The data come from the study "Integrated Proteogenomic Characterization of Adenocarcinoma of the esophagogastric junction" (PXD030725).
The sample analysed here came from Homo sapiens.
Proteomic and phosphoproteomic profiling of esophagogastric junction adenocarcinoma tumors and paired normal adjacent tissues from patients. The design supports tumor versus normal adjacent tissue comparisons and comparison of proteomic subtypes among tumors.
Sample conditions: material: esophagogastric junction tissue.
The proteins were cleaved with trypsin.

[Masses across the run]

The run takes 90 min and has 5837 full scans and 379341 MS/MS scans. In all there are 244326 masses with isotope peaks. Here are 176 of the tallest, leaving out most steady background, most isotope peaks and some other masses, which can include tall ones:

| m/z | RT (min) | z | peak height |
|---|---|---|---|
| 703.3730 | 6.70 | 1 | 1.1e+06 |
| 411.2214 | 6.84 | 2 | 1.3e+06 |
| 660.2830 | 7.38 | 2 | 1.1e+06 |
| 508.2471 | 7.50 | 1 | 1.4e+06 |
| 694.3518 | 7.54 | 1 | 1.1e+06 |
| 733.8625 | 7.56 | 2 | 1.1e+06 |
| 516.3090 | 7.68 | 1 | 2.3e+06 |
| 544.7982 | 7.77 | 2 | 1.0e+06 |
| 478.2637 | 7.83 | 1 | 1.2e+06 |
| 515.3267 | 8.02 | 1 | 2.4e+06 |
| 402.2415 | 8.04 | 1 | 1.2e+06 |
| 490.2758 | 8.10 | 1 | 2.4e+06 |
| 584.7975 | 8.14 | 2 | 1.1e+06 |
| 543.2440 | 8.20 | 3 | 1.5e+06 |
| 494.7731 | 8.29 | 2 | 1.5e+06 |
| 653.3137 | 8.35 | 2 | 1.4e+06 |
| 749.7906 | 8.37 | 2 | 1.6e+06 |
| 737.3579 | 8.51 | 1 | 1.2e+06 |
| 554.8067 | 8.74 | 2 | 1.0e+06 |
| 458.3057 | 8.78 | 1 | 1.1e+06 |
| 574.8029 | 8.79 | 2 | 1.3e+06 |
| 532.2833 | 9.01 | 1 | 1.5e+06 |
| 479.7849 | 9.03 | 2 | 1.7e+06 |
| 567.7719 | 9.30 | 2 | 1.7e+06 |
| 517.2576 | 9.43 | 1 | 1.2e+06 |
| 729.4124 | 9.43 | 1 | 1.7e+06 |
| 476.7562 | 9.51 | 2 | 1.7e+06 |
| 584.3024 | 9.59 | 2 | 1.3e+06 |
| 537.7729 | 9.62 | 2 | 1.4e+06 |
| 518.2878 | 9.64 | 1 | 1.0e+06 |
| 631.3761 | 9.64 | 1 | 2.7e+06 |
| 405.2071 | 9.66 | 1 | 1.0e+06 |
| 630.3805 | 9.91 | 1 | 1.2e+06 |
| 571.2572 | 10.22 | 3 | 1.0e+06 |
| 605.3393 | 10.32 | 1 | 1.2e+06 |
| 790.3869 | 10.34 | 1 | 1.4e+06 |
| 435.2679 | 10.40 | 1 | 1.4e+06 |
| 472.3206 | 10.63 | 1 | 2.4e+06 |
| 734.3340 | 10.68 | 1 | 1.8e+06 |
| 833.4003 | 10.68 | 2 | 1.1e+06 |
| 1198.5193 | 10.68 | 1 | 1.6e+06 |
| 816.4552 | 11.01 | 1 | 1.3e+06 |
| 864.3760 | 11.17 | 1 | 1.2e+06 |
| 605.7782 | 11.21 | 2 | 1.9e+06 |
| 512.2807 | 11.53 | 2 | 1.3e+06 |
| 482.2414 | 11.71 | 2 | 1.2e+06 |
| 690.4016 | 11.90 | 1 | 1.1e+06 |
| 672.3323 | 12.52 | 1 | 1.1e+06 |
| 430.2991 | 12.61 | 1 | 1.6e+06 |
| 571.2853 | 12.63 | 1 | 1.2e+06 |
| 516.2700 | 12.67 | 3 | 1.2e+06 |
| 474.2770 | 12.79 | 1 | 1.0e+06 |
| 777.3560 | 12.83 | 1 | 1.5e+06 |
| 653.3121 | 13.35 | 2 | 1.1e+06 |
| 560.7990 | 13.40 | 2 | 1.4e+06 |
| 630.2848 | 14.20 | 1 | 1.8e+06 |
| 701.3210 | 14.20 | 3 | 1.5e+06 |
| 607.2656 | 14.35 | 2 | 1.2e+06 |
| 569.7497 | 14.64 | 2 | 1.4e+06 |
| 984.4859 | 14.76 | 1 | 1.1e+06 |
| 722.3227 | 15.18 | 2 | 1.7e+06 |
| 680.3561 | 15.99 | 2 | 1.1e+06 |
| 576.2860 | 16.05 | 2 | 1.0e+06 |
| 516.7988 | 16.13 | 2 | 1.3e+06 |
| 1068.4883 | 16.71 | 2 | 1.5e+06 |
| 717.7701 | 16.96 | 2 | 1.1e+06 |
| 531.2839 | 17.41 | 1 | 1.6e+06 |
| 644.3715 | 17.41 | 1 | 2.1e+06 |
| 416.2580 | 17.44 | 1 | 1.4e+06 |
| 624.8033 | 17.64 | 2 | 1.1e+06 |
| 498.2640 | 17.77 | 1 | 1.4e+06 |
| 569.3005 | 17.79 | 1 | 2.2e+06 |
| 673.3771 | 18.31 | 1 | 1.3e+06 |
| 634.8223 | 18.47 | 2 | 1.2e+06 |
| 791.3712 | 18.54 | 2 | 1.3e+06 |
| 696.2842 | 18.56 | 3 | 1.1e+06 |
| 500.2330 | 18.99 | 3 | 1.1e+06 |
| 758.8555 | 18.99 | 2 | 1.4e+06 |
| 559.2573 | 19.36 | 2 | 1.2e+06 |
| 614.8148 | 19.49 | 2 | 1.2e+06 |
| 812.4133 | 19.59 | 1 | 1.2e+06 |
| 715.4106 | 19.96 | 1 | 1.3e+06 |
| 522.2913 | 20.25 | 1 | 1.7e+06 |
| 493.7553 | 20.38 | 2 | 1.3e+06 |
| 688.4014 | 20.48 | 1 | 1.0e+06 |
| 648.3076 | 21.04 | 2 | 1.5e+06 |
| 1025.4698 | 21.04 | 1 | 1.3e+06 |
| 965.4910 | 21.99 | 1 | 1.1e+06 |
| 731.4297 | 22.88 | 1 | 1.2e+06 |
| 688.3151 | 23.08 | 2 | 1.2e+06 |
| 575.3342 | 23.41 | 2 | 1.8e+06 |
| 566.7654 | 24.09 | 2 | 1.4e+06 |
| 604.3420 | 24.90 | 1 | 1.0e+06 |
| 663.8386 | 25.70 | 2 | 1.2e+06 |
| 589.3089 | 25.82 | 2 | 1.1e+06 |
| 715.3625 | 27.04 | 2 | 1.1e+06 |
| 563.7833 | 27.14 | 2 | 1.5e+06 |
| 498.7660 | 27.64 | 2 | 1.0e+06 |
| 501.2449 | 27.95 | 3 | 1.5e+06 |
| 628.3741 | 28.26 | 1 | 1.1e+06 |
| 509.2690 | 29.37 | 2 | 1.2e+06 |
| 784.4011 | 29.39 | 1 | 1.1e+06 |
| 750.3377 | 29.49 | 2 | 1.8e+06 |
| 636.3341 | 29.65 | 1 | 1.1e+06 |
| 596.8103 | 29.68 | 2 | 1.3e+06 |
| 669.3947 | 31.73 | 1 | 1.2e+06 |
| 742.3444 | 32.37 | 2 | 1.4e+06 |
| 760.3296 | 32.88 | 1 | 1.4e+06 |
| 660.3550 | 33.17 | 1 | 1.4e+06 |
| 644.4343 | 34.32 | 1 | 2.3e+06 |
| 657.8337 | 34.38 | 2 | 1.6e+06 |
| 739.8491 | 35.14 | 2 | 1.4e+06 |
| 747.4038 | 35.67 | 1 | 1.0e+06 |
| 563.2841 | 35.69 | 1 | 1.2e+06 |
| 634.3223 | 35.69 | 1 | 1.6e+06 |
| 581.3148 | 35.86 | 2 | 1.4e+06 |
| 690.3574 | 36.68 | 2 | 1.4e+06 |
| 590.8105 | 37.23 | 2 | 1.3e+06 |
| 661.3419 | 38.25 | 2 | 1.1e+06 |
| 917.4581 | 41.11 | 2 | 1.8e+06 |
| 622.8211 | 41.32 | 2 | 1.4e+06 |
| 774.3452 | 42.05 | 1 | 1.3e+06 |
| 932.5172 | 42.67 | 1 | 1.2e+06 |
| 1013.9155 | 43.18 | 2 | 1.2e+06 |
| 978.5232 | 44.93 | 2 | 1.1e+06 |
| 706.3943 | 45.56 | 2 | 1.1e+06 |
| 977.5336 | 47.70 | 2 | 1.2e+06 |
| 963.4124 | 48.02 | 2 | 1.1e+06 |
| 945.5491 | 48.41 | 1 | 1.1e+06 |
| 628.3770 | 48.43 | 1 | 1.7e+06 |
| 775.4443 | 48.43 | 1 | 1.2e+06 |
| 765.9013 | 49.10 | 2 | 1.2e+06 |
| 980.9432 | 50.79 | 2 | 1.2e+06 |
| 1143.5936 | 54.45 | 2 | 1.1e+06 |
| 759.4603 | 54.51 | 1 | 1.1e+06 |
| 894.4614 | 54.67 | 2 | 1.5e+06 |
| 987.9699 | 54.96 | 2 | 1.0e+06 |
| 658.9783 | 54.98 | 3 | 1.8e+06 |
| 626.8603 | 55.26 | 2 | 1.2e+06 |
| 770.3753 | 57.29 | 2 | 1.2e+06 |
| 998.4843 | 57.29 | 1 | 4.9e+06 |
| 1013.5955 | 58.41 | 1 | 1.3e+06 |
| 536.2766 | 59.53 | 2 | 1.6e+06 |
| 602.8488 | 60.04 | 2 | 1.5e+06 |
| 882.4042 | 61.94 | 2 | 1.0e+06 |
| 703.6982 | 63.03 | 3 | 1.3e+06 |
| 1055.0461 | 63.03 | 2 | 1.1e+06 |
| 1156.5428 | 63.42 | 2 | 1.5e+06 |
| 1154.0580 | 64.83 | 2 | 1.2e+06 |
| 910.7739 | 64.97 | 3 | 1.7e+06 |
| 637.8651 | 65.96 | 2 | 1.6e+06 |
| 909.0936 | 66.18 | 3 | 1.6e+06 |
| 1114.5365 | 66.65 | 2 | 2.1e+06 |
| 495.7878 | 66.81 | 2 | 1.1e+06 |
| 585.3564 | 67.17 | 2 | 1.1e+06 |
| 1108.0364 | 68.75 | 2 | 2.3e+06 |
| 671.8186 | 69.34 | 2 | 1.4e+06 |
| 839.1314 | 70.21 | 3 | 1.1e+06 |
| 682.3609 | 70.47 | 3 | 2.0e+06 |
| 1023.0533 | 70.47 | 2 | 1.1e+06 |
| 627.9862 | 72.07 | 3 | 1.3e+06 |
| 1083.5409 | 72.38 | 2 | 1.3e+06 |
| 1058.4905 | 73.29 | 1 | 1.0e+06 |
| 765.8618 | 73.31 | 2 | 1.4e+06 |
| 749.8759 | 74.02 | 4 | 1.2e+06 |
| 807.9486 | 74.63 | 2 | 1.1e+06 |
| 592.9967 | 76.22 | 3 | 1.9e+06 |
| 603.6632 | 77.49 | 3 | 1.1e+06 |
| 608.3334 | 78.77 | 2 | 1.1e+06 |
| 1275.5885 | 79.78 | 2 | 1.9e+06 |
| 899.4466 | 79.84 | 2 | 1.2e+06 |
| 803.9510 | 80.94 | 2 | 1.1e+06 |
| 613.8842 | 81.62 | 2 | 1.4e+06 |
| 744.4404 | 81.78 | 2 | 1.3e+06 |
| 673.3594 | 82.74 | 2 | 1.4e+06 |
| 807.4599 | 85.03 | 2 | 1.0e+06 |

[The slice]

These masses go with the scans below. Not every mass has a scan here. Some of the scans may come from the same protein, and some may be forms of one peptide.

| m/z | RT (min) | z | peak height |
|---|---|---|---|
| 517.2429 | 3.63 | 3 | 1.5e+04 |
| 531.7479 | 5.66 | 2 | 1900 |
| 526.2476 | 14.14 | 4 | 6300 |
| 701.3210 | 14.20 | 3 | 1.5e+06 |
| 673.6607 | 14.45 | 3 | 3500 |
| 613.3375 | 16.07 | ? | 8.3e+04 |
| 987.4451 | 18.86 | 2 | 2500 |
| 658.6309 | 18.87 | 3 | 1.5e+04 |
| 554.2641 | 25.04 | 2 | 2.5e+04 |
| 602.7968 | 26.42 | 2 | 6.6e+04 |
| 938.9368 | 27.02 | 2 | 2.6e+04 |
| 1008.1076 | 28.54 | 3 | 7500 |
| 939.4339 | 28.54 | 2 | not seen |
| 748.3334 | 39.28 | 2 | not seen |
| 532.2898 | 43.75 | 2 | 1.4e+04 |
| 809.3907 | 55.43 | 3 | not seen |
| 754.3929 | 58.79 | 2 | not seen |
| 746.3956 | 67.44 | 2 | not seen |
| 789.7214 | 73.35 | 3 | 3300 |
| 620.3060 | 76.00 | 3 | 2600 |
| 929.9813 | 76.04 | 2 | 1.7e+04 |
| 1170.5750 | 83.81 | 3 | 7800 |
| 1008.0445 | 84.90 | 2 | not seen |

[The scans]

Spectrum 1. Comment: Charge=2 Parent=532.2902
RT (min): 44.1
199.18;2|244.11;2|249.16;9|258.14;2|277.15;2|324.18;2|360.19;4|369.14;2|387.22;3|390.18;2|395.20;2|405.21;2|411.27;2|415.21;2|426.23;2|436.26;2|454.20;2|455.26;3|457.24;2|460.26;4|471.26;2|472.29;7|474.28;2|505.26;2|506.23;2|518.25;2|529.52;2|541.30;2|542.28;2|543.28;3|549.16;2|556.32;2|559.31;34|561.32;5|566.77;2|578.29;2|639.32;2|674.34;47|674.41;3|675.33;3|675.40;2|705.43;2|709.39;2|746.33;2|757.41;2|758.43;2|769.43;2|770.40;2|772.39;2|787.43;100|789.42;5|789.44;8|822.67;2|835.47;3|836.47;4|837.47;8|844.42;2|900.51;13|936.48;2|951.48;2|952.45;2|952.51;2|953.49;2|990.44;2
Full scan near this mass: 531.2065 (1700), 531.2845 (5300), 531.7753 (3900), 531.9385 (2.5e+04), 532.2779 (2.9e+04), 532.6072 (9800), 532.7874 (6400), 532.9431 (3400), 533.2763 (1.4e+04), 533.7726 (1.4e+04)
Matched peaks: y(4) 472.29 | y(5) 559.31 | y(6) 674.34 | y(7) 787.43 | y(8) 900.51 | b(2) 277.15 | b(4) 505.26 | y(4)-NH3 455.26 | y(5)-H2O 541.30 | y(7)-H2O 769.43 | y(7)-NH3 770.40 | a(2) 249.16
Top candidate: YLLDSPSLR
Conf.: 99%

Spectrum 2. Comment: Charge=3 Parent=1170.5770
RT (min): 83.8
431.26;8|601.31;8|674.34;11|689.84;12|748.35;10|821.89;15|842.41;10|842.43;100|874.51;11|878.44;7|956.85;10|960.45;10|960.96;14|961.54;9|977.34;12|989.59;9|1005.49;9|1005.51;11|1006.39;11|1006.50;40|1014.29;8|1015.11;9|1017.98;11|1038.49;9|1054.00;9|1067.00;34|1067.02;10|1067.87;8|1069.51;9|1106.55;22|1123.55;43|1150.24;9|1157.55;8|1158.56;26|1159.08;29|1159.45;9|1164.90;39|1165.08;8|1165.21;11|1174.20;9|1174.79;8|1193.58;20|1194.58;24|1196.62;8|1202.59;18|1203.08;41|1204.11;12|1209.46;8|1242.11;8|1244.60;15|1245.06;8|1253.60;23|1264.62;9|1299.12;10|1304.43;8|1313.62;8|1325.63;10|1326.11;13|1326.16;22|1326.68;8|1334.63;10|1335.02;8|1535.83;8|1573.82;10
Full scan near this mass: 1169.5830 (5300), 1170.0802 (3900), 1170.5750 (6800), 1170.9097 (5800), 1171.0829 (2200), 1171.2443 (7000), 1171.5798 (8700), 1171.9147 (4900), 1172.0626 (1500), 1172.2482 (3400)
Matched peaks: y(4) 431.26 | y(6) 674.34 | y(8) 842.43 | y(9) 1005.49 | y(10) 1106.55 | y(11) 1193.58 | y(12) 1264.62 | b(13)++ 748.35 | b(14)++ 821.89 | b(15)++ 878.44 | b(18)++ 1067.00 | b(19)++ 1123.55 | b(20)++ 1159.08 | b(21)++ 1202.59 | b(23)++ 1334.63 | b(22)-NH3++ 1244.60 | b(23)-H2O++ 1325.63 | b(23)-NH3++ 1326.11 | precursor-NH3+++ 1164.90 | y(11) M+1 1194.58 | b(21)++ M+1 1203.08
Top candidate: ARPGMVSTFEQYQFLYDVIASTYPAQN[Deamidated]GQVK
Conf.: 85%
Not ruled out: another sequence or form (prob. 15%)

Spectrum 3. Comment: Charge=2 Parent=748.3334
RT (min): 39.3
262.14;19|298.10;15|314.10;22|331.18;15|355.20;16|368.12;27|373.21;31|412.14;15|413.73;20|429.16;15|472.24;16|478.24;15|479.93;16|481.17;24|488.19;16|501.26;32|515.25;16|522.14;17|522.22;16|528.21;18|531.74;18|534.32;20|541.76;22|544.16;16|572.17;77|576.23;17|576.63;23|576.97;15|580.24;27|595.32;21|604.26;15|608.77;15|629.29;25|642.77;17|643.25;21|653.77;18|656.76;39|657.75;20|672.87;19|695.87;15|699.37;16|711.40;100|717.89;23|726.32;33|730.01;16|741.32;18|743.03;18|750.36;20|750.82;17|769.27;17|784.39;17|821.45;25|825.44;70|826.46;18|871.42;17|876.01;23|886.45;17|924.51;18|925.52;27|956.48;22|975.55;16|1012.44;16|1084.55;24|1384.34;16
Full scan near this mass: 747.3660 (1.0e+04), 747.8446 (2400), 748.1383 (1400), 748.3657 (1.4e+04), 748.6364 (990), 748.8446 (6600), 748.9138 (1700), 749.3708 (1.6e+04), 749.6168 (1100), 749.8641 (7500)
Matched peaks: y(3) 373.21 | y(5) 501.26 | y(7) 711.40 | y(8) 825.44 | y(9) 924.51 | y(10) 1084.55 | b(3) 298.10 | b(4) 412.14 | b(5) 572.17 | y(3)-H2O 355.20 | internal-NC[Carbamidomethyl]VN 488.19
Top candidate: [Gln->pyro-Glu]-QDANC[Carbamidomethyl]VNPLGAPEK
Conf.: 90%

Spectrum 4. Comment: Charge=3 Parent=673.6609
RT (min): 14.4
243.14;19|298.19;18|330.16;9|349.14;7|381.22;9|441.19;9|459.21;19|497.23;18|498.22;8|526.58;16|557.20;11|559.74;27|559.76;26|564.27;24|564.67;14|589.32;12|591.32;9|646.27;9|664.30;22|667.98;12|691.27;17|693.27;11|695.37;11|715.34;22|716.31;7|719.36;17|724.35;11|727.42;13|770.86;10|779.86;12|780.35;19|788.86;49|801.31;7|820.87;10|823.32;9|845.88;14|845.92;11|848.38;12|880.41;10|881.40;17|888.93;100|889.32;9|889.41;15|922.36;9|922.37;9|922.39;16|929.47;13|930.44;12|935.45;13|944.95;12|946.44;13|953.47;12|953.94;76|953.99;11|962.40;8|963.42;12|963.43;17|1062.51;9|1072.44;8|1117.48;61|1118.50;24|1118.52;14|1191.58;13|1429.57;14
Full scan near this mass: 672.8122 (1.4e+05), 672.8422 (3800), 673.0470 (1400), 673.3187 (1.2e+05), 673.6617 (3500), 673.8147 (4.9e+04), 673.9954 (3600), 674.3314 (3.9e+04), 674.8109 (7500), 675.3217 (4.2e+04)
Matched peaks: y(6) 719.36 | y(8) 963.43 | y(9) 1062.51 | y(12)++ 724.35 | y(13)++ 788.86 | y(15)++ 888.93 | y(16)++ 953.47 | b(2) 243.14 | b(12)++ 715.34 | b(13)++ 779.86 | y(13)-NH3++ 780.35 | y(15)-NH3++ 880.41 | y(16)-NH3++ 944.95 | b(13)-H2O++ 770.86 | precursor-NH3+++ 667.98 | internal-ESLE 459.21
Top candidate: IESLEQEKVDEEEEGKK
Conf.: 99%

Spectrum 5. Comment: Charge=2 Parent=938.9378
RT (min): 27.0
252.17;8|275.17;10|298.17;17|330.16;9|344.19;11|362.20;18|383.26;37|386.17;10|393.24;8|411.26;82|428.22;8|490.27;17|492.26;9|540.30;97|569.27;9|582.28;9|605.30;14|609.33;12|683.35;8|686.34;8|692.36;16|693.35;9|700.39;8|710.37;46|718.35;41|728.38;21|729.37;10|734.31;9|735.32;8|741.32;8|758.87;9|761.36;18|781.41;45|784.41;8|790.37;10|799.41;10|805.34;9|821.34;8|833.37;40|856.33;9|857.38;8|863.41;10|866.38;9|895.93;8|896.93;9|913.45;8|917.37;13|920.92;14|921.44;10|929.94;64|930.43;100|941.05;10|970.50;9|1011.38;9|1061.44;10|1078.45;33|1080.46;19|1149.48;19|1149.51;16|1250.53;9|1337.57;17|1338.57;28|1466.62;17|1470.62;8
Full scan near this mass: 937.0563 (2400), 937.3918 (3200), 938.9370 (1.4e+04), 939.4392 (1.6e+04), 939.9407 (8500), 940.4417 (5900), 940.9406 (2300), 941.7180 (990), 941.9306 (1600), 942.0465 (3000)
Matched peaks: y(2) 275.17 | y(3) 362.20 | y(4) 490.27 | y(6) 718.35 | y(7) 833.37 | y(9) 1078.45 | y(10) 1149.51 | y(11) 1250.53 | y(12) 1337.57 | y(13) 1466.62 | y(14)++ 790.37 | b(3) 298.17 | b(4) 411.26 | b(5) 540.30 | b(7) 728.38 | b(8) 799.41 | b(9) 913.45 | y(3)-H2O 344.19 | y(9)-NH3 1061.44 | b(6)-H2O 609.33 | b(7)-H2O 710.37 | b(8)-H2O 781.41 | a(4) 383.26 | a(7) 700.39 | precursor-H2O++ 929.94 | precursor-NH3++ 930.43
Top candidate: SPLIESTANMDNNQSQK
Conf.: 98%

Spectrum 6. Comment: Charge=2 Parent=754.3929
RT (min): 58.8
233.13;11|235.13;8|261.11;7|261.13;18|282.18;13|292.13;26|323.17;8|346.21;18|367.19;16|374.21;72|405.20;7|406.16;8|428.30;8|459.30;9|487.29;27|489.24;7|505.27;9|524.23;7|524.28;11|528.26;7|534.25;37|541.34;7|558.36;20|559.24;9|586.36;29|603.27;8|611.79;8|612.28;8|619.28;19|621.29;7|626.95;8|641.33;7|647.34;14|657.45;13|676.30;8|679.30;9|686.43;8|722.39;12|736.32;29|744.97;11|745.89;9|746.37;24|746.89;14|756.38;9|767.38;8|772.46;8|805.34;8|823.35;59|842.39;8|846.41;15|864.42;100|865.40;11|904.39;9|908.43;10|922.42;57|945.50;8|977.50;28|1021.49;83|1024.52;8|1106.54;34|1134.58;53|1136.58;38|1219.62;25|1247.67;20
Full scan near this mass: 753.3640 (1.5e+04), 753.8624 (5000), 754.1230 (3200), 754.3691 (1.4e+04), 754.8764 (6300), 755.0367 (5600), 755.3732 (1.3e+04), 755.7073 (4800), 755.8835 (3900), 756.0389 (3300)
Matched peaks: y(6) 679.30 | y(7) 736.32 | y(8) 823.35 | y(9) 922.42 | y(10) 1021.49 | y(11) 1134.58 | y(12) 1247.67 | b(2) 261.13 | b(3) 374.21 | b(4) 487.29 | b(5) 586.36 | b(7) 772.46 | y(8)-H2O 805.34 | a(4) 459.30 | a(5) 558.36 | precursor-CH4SO++ 722.39 | precursor-NH3++ 745.89
Top candidate: M[Oxidation]LIIVVSGSSGWDK
Conf.: 99%

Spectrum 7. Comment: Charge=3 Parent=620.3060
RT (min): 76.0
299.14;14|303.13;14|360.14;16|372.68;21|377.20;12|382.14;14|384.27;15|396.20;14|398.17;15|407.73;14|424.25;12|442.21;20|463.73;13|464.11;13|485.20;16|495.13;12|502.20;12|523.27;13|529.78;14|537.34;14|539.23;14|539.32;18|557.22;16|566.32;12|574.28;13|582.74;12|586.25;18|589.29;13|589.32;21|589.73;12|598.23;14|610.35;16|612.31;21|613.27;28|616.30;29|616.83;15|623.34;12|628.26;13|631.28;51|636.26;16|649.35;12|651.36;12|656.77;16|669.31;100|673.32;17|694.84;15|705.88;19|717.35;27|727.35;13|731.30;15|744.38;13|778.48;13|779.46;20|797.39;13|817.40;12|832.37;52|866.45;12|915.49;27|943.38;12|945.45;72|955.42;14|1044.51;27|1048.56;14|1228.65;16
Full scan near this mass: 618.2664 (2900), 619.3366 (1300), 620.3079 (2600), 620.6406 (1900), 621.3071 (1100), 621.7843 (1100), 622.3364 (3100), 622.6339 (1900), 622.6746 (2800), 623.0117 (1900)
Matched peaks: y(3) 377.20 | y(5) 669.31 | y(6) 832.37 | y(7) 945.45 | y(8) 1044.51 | y(10) 1228.65 | b(6) 631.28 | b(7) 744.38 | y(12)-H2O++ 705.88 | b(6)-H2O 613.27 | b(7)-NH3 727.35 | b(8)-H2O 797.39 | internal-EET 360.14
Top candidate: AC[Carbamidomethyl]AQTVLAVLYYEETK
Conf.: 90%

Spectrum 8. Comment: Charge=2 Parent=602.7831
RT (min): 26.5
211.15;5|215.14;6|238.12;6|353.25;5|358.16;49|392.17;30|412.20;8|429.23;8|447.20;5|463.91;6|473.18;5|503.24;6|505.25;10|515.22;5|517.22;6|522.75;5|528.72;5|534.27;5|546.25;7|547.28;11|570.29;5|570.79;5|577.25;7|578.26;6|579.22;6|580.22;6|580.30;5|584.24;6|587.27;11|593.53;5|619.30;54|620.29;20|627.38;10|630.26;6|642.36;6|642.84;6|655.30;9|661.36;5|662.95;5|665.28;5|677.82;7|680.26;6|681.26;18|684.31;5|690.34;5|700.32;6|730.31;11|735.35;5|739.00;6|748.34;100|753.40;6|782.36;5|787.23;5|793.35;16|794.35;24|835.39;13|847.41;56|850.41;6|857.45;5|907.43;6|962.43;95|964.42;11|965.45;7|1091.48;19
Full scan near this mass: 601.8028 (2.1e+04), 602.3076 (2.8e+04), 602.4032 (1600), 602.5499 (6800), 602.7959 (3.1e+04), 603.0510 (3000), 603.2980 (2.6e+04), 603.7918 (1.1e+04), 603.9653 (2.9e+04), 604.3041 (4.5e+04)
Matched peaks: y(3) 392.17 | y(4) 505.25 | y(5) 619.30 | y(6) 748.34 | y(7) 847.41 | y(8) 962.43 | y(9) 1091.48 | y(9)++ 546.25 | b(3) 358.16 | b(6) 700.32 | a(2) 215.14 | internal-EDVE 473.18
Top candidate: LEDVENLGC[Carbamidomethyl]R
Conf.: 99%

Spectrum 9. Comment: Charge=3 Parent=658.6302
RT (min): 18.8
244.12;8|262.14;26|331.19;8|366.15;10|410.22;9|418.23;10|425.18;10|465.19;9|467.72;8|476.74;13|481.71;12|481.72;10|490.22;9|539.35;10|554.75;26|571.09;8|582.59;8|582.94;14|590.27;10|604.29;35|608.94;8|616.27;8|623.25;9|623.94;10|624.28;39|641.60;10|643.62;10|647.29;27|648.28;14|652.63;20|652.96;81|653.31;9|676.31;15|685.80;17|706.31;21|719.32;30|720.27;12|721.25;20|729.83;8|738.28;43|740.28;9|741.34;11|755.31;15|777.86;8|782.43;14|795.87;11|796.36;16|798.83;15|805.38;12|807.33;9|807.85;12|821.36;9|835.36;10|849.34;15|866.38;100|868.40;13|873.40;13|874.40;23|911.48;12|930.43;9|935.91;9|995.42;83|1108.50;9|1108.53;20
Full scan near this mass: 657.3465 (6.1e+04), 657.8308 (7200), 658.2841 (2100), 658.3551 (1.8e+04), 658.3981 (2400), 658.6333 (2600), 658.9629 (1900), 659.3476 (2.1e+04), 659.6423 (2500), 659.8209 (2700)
Matched peaks: y(2) 262.14 | y(5) 604.29 | y(6) 719.32 | y(8) 995.42 | y(9) 1108.53 | y(11)++ 676.31 | y(14)++ 873.40 | y(15)++ 930.43 | b(3) 366.15 | b(5) 623.25 | b(6) 738.28 | b(7) 866.38 | b(8)++ 490.22 | b(9) 1108.50 | b(9)++ 554.75 | b(11)++ 685.80 | b(13)++ 807.33 | y(2)-H2O 244.12 | y(13)-H2O++ 795.87 | y(13)-NH3++ 796.36 | b(6)-H2O 720.27 | b(6)-NH3 721.25 | b(7)-NH3 849.34 | b(7)-NH3++ 425.18 | b(8)-NH3++ 481.72 | b(13)-NH3++ 798.83 | precursor-H2O+++ 652.63 | precursor-NH3+++ 652.96
Top candidate: NNHQEDKIEFDNEVDK
Conf.: 99%

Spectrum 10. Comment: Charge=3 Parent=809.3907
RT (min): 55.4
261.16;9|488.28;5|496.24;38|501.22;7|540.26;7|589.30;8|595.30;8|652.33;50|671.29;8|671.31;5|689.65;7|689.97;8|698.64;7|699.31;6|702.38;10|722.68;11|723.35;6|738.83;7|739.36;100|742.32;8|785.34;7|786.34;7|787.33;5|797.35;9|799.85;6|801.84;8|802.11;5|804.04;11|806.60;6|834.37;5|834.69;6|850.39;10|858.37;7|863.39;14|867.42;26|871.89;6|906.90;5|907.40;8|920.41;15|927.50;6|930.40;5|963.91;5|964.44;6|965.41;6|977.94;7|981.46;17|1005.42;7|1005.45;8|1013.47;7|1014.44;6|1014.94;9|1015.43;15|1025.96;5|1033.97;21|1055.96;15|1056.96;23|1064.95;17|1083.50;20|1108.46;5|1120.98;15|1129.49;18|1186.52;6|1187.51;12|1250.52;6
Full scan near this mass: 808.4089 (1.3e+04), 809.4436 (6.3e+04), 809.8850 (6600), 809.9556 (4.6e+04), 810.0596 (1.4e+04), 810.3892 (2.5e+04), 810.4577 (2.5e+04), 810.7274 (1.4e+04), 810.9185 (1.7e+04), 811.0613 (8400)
Matched peaks: y(8) 927.50 | y(16)++ 920.41 | y(18)++ 1033.97 | y(18)+++ 689.65 | y(19)++ 1083.50 | y(19)+++ 722.68 | b(2) 261.16 | b(6) 702.38
Top candidate: FLVNLDPSHC[Carbamidomethyl]SNN[Deamidated]GTVHLIC[Carbamidomethyl]K
Conf.: 55%
Not ruled out: FLVNLDPSHC[Carbamidomethyl]SN[Deamidated]NGTVHLIC[Carbamidomethyl]K (prob. 10%); another sequence or form (prob. 35%)
The peaks do not settle the modification site.

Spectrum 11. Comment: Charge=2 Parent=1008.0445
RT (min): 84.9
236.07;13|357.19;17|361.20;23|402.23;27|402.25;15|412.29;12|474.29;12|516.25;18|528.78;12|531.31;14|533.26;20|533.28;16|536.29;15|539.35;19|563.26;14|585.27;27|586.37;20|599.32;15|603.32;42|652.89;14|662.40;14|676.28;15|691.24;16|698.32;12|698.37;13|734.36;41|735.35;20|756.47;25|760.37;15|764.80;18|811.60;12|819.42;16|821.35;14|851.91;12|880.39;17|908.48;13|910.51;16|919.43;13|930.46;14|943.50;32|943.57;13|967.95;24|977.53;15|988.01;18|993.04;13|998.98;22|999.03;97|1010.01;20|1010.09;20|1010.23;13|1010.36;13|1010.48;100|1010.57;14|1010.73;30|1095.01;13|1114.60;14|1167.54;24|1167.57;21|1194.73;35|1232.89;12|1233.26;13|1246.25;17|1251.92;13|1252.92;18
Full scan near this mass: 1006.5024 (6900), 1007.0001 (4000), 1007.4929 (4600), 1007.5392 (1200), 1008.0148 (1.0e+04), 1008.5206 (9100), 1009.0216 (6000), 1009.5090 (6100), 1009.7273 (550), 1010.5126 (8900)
Matched peaks: y(3) 402.25 | y(5) 586.37 | y(7) 756.47 | y(11) 1194.73 | b(4) 533.28 | b(6) 821.35 | y(12)-H2O++ 652.89 | b(4)-NH3 516.25 | b(5)-NH3 676.28 | precursor-H2O++ 999.03
Top candidate: QQYLC[Carbamidomethyl]QPLLDAVLANIR
Conf.: 90%

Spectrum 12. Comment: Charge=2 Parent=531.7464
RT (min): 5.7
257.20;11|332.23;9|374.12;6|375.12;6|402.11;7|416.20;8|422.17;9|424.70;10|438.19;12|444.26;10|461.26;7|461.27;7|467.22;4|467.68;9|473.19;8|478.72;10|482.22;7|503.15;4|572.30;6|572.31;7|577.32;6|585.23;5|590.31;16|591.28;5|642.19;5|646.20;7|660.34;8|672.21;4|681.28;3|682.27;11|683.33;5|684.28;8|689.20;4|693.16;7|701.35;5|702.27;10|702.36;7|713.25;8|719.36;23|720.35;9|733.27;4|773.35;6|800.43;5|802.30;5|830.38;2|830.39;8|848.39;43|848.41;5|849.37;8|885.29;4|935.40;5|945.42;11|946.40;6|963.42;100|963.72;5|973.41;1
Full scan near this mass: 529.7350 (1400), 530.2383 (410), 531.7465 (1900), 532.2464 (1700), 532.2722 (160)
Matched peaks: y(3) 332.23 | y(4) 461.27 | y(5) 590.31 | y(6) 719.36 | y(7) 848.39 | y(7)++ 424.70 | y(8) 963.42 | y(8)++ 482.22 | b(4) 473.19 | y(2)-H2O 257.20 | y(5)-H2O 572.30 | y(6)-H2O 701.35 | y(7)-H2O 830.39 | y(8)-H2O 945.42 | y(8)-NH3 946.40 | b(6)-H2O 713.25 | internal-DEE 374.12
Top candidate: VDEEEEGKK
Conf.: 99%

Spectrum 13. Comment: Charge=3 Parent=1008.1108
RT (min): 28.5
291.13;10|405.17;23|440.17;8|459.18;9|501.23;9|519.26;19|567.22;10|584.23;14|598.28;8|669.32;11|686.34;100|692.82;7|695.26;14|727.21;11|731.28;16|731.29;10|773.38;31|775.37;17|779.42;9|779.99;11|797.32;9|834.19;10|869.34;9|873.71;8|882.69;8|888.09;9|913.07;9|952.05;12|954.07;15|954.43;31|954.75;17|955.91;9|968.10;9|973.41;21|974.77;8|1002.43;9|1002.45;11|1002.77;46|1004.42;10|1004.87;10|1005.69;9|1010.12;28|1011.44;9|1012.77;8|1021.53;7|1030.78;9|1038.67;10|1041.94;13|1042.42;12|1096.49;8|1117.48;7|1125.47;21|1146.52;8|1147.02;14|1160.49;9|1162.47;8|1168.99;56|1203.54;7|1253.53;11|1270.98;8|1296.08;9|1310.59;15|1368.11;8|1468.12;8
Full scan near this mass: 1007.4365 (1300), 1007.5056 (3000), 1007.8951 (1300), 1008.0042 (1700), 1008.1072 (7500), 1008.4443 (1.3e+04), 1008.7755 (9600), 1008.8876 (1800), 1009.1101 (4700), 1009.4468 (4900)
Matched peaks: y(3) 291.13 | y(4) 405.17 | y(7) 686.34 | y(8) 773.38 | y(24)++ 1146.52 | b(7) 731.28 | b(23)++ 1125.47 | b(24)++ 1168.99 | y(5)-NH3 501.23 | y(7)-NH3 669.32 | y(12)-NH3 1096.49 | b(4)-H2O 440.17 | b(6)-H2O 584.23 | b(20)-NH3++ 1004.42 | b(24)-NH3++ 1160.49 | precursor-NH3+++ 1002.43 | y(24)++ M+1 1147.02
Top candidate: EQAEGSEPTSGTEGPEHSVN[Deamidated]GPASPALNQGS
Conf.: 45%
Not ruled out: another sequence or form (prob. 55%)

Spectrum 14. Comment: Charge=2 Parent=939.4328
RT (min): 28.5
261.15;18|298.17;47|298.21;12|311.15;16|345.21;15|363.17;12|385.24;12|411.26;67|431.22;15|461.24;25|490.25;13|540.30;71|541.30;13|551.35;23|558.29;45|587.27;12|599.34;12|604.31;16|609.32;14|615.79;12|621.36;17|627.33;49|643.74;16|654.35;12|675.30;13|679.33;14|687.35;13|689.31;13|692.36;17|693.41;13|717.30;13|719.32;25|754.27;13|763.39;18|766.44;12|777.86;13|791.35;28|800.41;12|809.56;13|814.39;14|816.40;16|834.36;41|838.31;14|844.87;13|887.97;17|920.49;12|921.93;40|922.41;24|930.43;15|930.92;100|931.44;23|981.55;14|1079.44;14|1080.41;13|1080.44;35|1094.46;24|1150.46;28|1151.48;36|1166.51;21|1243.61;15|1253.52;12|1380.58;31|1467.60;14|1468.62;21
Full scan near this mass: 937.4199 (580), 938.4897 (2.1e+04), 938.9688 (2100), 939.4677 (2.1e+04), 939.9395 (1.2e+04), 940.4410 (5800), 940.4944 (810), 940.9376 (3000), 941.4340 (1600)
Relative to scan 5, this peptide measures about 0.99 Da heavier. Shared peaks include that scan's b(3), b(4) and b(5). Moved by the same mass: that scan's y(6) to 719.32, y(7) to 834.36, y(9) to 1079.44, y(13) to 1467.60.
Matched peaks: y(5) 604.31 | y(6) 719.32 | y(7) 834.36 | y(9) 1079.44 | y(10) 1150.46 | y(13) 1467.60 | b(3) 298.17 | b(4) 411.26 | b(5) 540.30 | b(6) 627.33 | y(5)-NH3 587.27 | b(6)-H2O 609.32 | a(6) 599.34 | precursor-H2O++ 930.43 | precursor-NH3++ 930.92 | y(10) M+1 1151.48
Top candidate: SPLIESTANMDN[Deamidated]NQSQK
Conf.: 65%
Not ruled out: SPLIESTANMDNN[Deamidated]QSQK (prob. 25%)
The peaks do not settle the modification site.

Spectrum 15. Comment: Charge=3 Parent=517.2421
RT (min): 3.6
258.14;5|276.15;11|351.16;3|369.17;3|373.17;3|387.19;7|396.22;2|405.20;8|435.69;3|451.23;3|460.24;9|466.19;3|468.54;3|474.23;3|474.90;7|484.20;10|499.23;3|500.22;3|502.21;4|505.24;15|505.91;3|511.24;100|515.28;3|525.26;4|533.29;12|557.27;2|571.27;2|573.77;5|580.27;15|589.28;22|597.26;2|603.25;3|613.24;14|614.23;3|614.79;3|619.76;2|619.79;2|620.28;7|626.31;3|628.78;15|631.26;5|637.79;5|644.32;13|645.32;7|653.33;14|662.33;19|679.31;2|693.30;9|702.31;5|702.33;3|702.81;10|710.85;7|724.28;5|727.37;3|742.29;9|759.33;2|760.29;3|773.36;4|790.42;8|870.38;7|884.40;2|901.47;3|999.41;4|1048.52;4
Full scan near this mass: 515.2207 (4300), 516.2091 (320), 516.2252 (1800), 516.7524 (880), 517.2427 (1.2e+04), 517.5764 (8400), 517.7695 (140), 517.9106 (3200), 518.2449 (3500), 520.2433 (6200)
Matched peaks: y(2) 276.15 | y(3) 405.20 | y(4) 533.29 | y(5) 662.33 | y(6) 790.42 | y(7)++ 460.24 | y(8) 1048.52 | y(2)-H2O 258.14 | y(3)-H2O 387.19 | y(4)-H2O 515.28 | y(5)-H2O 644.32 | y(5)-NH3 645.32 | y(7)-H2O 901.47 | y(7)-H2O++ 451.23 | y(10)-NH3++ 637.79
Top candidate: EQENEEKEKEEK selected as M+1
Conf.: 95%

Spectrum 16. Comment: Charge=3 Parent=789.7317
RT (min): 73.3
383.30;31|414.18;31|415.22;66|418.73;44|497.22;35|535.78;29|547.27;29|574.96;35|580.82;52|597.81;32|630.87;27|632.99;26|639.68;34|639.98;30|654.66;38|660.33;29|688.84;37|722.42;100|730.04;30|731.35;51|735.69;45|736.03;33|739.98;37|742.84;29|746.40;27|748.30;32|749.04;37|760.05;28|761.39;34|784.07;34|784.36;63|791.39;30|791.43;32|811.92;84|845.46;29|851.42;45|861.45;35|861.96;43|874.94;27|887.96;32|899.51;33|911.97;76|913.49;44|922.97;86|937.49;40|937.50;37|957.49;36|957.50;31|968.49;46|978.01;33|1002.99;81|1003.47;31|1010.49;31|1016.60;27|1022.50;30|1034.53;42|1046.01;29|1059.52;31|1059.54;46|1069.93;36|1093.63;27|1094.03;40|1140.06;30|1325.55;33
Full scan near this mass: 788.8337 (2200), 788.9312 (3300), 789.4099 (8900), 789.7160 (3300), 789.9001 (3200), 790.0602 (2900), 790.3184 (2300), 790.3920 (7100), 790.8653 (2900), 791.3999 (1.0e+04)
Matched peaks: b(7) 722.42 | b(8)++ 418.73 | b(9) 937.50 | b(11)++ 597.81 | b(17)++ 922.97 | b(18)++ 1002.99 | b(19)++ 1059.52 | b(20)-H2O++ 1094.03
Top candidate: HSVTALLNTWAQSVHQAC[Carbamidomethyl]LSAA selected as M+2
Conf.: 45%
Not ruled out: another sequence or form (prob. 55%)

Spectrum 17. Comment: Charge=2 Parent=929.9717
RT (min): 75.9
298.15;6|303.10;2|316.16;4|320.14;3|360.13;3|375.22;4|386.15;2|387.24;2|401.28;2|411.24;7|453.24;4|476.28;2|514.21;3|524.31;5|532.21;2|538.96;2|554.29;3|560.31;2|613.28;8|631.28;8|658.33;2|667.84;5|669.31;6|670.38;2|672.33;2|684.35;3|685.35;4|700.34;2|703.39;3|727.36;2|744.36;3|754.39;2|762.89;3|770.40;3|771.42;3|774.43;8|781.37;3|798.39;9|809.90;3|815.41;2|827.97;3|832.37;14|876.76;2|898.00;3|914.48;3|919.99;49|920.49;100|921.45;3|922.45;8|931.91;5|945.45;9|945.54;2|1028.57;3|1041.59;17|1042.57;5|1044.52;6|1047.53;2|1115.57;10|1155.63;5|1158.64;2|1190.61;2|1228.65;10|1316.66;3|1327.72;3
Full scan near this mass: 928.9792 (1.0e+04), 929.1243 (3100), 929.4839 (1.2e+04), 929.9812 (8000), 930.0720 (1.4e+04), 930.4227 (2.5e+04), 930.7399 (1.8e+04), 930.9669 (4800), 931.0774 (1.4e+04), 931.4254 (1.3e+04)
The same neutral mass as scan 7, in a different charge state and at about the same time. Shared peaks include that scan's b(6), y(5), y(6), y(7), y(8) and y(10).
Matched peaks: y(5) 669.31 | y(6) 832.37 | y(7) 945.45 | y(8) 1044.52 | y(9) 1115.57 | y(10) 1228.65 | y(11) 1327.72 | b(5) 532.21 | b(6) 631.28 | b(7) 744.36 | b(8) 815.41 | b(9) 914.48 | b(11) 1190.61 | y(13)-NH3++ 770.40 | b(5)-H2O 514.21 | b(6)-H2O 613.28 | b(7)-NH3 727.36 | b(8)-NH3 798.39 | precursor-NH3++ 921.45
Top candidate: AC[Carbamidomethyl]AQTVLAVLYYEETK
Conf.: 90%

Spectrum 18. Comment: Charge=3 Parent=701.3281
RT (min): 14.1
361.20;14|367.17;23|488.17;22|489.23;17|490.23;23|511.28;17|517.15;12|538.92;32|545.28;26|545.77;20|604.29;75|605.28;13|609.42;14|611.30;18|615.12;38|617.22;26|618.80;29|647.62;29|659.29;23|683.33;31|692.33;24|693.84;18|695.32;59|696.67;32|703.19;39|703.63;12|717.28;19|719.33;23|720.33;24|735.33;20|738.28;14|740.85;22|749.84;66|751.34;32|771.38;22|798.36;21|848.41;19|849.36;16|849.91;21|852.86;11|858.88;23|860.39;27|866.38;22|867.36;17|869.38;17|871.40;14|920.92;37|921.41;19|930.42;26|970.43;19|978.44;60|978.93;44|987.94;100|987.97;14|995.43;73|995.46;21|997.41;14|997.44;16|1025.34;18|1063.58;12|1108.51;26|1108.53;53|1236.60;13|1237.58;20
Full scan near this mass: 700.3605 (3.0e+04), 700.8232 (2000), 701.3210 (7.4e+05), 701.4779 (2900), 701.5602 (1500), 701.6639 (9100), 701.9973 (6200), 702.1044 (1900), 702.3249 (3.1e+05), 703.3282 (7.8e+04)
Relative to scan 9, this peptide measures about 128.09 Da heavier. Shared peaks include that scan's y(5), y(6), y(8), y(9) and y(15)++. Shifted by that mass, divided by the ion's charge: that scan's b(5) to 751.34 (b(6) here), b(6) to 866.38 (b(7) here), b(9) to 1236.60 (b(10) here), b(9)++ to 618.80 (b(10)++ here), b(11)++ to 749.84 (b(12)++ here).
Matched peaks: y(5) 604.29 | y(6) 719.33 | y(8) 995.43 | y(9) 1108.51 | y(12)++ 740.85 | y(15)++ 930.42 | b(6) 751.34 | b(7) 866.38 | b(10) 1236.60 | b(10)++ 618.80 | b(11)++ 692.33 | b(12)++ 749.84 | b(14)++ 871.40 | b(15)++ 920.92 | b(16)++ 978.44 | y(15)-H2O++ 921.41 | y(16)-NH3++ 978.93 | b(5)-NH3 605.28 | b(6)-H2O++ 367.17 | b(7)-NH3 849.36 | b(8)-NH3++ 489.23 | b(9)-H2O++ 545.28 | b(9)-NH3++ 545.77 | b(11)-H2O++ 683.33 | b(13)-NH3++ 798.36 | precursor-H2O+++ 695.32
Top candidate: KNNHQEDKIEFDNEVDK
Conf.: 99%

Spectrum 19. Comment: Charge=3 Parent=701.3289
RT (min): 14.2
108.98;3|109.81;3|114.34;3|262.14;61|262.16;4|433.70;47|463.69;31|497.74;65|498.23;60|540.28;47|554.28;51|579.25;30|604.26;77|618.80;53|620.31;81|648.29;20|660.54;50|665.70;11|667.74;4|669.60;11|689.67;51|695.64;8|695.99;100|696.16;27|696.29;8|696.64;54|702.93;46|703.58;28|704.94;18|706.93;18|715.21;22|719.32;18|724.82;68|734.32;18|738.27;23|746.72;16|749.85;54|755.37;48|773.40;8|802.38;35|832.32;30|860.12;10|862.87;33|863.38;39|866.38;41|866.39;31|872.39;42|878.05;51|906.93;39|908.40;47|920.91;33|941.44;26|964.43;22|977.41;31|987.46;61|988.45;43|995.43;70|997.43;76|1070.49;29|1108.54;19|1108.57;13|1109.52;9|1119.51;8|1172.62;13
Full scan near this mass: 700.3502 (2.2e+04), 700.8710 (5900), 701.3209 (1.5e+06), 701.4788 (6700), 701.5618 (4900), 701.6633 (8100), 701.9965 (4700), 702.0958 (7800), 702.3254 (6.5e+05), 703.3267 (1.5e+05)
Same precursor as scan 18 and at about the same time. Shared peaks include that scan's b(7), b(10)++, b(12)++, b(15)++, y(6) and y(8).
Matched peaks: y(2) 262.14 | y(6) 719.32 | y(7) 866.39 | y(7)++ 433.70 | y(8) 995.43 | y(9) 1108.54 | y(16)++ 987.46 | b(7) 866.38 | b(8)++ 497.74 | b(9)++ 554.28 | b(10)++ 618.80 | b(12)++ 749.85 | b(15)++ 920.91 | y(8)-H2O 977.41 | b(6)-NH3 734.32 | b(14)-NH3++ 862.87 | b(14)-NH3++ M+1 863.38
Top candidate: KNNHQEDKIEFDNEVDK
Conf.: 99%

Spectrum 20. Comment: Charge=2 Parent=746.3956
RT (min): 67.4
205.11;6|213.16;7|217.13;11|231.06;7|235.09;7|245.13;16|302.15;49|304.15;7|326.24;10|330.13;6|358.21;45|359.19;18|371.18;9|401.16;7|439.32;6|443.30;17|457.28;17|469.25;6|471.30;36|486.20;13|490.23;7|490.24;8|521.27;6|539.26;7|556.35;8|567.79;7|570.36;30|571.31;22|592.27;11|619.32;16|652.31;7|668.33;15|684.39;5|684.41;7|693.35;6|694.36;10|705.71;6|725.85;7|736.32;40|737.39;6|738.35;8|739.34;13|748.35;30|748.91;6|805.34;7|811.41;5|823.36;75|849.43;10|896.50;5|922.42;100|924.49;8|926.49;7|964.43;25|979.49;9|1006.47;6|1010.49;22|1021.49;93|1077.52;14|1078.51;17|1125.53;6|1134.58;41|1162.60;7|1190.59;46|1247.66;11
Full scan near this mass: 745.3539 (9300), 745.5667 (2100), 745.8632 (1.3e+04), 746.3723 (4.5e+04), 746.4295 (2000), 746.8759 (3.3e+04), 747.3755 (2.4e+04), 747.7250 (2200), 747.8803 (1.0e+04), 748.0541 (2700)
Against scan 6, the neutral mass is about 15.99 Da lighter. Recurring here: that scan's y(7), y(8), y(9), y(10), y(11) and y(12). Moved by the same mass: scan 6's b(2) to 245.13, b(3) to 358.21, b(4) to 471.30, b(5) to 570.36.
Matched peaks: y(5) 592.27 | y(7) 736.32 | y(8) 823.36 | y(9) 922.42 | y(10) 1021.49 | y(11) 1134.58 | y(11)++ 567.79 | y(12) 1247.66 | b(2) 245.13 | b(3) 358.21 | b(4) 471.30 | b(5) 570.36 | y(8)-H2O 805.34 | a(2) 217.13 | a(4) 443.30 | precursor-H2O++ 737.39 | internal-IV 213.16 | internal-IIV 326.24
Top candidate: MLIIVVSGSSGWDK
Conf.: 99%

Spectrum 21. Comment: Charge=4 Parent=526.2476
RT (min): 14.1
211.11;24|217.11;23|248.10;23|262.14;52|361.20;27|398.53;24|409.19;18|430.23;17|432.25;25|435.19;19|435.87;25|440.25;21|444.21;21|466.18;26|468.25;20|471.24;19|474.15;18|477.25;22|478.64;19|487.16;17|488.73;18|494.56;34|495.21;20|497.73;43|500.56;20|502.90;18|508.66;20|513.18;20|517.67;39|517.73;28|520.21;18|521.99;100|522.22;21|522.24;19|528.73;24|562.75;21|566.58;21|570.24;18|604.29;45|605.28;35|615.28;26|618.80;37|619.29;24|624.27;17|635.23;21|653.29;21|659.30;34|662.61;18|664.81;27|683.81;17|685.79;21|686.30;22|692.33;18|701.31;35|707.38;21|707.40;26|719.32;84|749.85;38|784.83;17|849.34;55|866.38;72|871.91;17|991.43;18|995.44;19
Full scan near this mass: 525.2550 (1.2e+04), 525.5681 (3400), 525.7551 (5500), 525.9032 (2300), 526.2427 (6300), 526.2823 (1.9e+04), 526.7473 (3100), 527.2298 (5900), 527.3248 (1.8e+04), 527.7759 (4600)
Same neutral mass as scan 18, at another charge and at about the same time. Shared peaks include that scan's b(7), b(10)++, b(11)++, b(12)++, y(5), y(6) and y(8).
Matched peaks: y(2) 262.14 | y(3) 361.20 | y(5) 604.29 | y(6) 719.32 | y(8) 995.44 | b(7) 866.38 | b(8)++ 497.73 | b(10)++ 618.80 | b(11)++ 692.33 | b(12)++ 749.85 | y(6)-H2O 701.31 | b(5)-NH3 605.28 | b(7)-NH3 849.34 | b(8)-H2O++ 488.73 | precursor-NH3++++ 521.99 | precursor-NH3++++ M+1 522.24
Top candidate: KNNHQEDKIEFDNEVDK
Conf.: 99%

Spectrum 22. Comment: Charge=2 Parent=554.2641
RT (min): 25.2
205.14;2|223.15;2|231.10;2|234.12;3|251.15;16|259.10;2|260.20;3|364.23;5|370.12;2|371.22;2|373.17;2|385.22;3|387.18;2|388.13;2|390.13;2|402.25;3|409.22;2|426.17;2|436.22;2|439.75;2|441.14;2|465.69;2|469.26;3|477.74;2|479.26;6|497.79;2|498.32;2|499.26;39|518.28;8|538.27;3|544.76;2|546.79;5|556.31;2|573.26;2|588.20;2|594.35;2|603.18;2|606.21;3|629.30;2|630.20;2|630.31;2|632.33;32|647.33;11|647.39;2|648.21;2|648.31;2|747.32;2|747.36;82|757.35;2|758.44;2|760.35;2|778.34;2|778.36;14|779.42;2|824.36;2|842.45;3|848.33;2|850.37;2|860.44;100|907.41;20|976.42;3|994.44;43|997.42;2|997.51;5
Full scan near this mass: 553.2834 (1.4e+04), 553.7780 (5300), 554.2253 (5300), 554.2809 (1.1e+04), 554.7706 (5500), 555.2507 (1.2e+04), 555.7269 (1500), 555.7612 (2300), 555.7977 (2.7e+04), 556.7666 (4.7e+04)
Matched peaks: y(2) 260.20 | y(4) 518.28 | y(5) 647.33 | y(6) 778.36 | y(7) 907.41 | y(8) 994.44 | b(7) 848.33 | y(3)-H2O 371.22 | y(6)-H2O 760.35 | y(8)-H2O 976.42 | internal-EME 390.13
Top candidate: ISEMEEELK
Conf.: 99%

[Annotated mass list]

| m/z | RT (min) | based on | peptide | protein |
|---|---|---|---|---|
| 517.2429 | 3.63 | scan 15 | EQENEEKEKEEK selected as M+1 | PPP1R12A |
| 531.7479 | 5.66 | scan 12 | VDEEEEGKK | PPP1R12A |
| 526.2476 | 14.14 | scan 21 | KNNHQEDKIEFDNEVDK | PTPRC |
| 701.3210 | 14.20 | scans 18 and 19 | KNNHQEDKIEFDNEVDK | PTPRC |
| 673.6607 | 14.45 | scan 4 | IESLEQEKVDEEEEGKK | PPP1R12A |
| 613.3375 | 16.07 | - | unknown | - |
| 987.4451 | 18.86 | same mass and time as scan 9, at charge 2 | NNHQEDKIEFDNEVDK | PTPRC |
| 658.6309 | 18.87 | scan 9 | NNHQEDKIEFDNEVDK | PTPRC |
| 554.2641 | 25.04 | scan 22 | ISEMEEELK | PPP1R12A |
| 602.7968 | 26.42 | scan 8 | LEDVENLGC[Carbamidomethyl]R | ANAPC7 |
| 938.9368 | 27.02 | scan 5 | SPLIESTANMDNNQSQK | PPP1R12A |
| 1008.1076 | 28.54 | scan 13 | EQAEGSEPTSGTEGPEHSVN[Deamidated]GPASPALNQGS (only a guess) | PTPRC, if the peptide is right |
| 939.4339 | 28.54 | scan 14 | SPLIESTANMDN[Deamidated]NQSQK (site uncertain) | PPP1R12A |
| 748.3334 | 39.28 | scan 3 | [Gln->pyro-Glu]-QDANC[Carbamidomethyl]VNPLGAPEK | PTPRC |
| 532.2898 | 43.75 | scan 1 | YLLDSPSLR | SLC35C1 |
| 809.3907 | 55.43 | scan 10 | FLVNLDPSHC[Carbamidomethyl]SNN[Deamidated]GTVHLIC[Carbamidomethyl]K (uncertain) | MED15, if the peptide is right |
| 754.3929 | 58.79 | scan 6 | M[Oxidation]LIIVVSGSSGWDK | HNMT |
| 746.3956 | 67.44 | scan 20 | MLIIVVSGSSGWDK | HNMT |
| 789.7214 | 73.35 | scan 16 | HSVTALLNTWAQSVHQAC[Carbamidomethyl]LSAA selected as M+2 (only a guess) | MED15, if the peptide is right |
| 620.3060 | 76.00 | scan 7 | AC[Carbamidomethyl]AQTVLAVLYYEETK | SLC35C1 |
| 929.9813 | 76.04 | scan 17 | AC[Carbamidomethyl]AQTVLAVLYYEETK | SLC35C1 |
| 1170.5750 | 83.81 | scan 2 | ARPGMVSTFEQYQFLYDVIASTYPAQN[Deamidated]GQVK | PTPRC |
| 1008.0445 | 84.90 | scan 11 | QQYLC[Carbamidomethyl]QPLLDAVLANIR | MED15 |

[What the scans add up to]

- Scans 1, 7 and 17: 2 peptides of GDP-fucose transporter 1 (SLC35C1, Q96A29). These scans cover residues 61-69 and 304-319 of its 364 residues.
- Scans 2, 3, 9, 18, 19 and 21: 4 peptides of Receptor-type tyrosine-protein phosphatase C (PTPRC, P08575). These scans cover residues 1207-1254 and 1257-1270 of its 1306 residues. Scan 13 may belong here too.
- Scans 4, 5, 12, 14, 15 and 22: 5 peptides of Protein phosphatase 1 regulatory subunit 12A (PPP1R12A, O14974). These scans cover residues 299-315, 334-350, 721-732 and 994-1002 of its 1030 residues.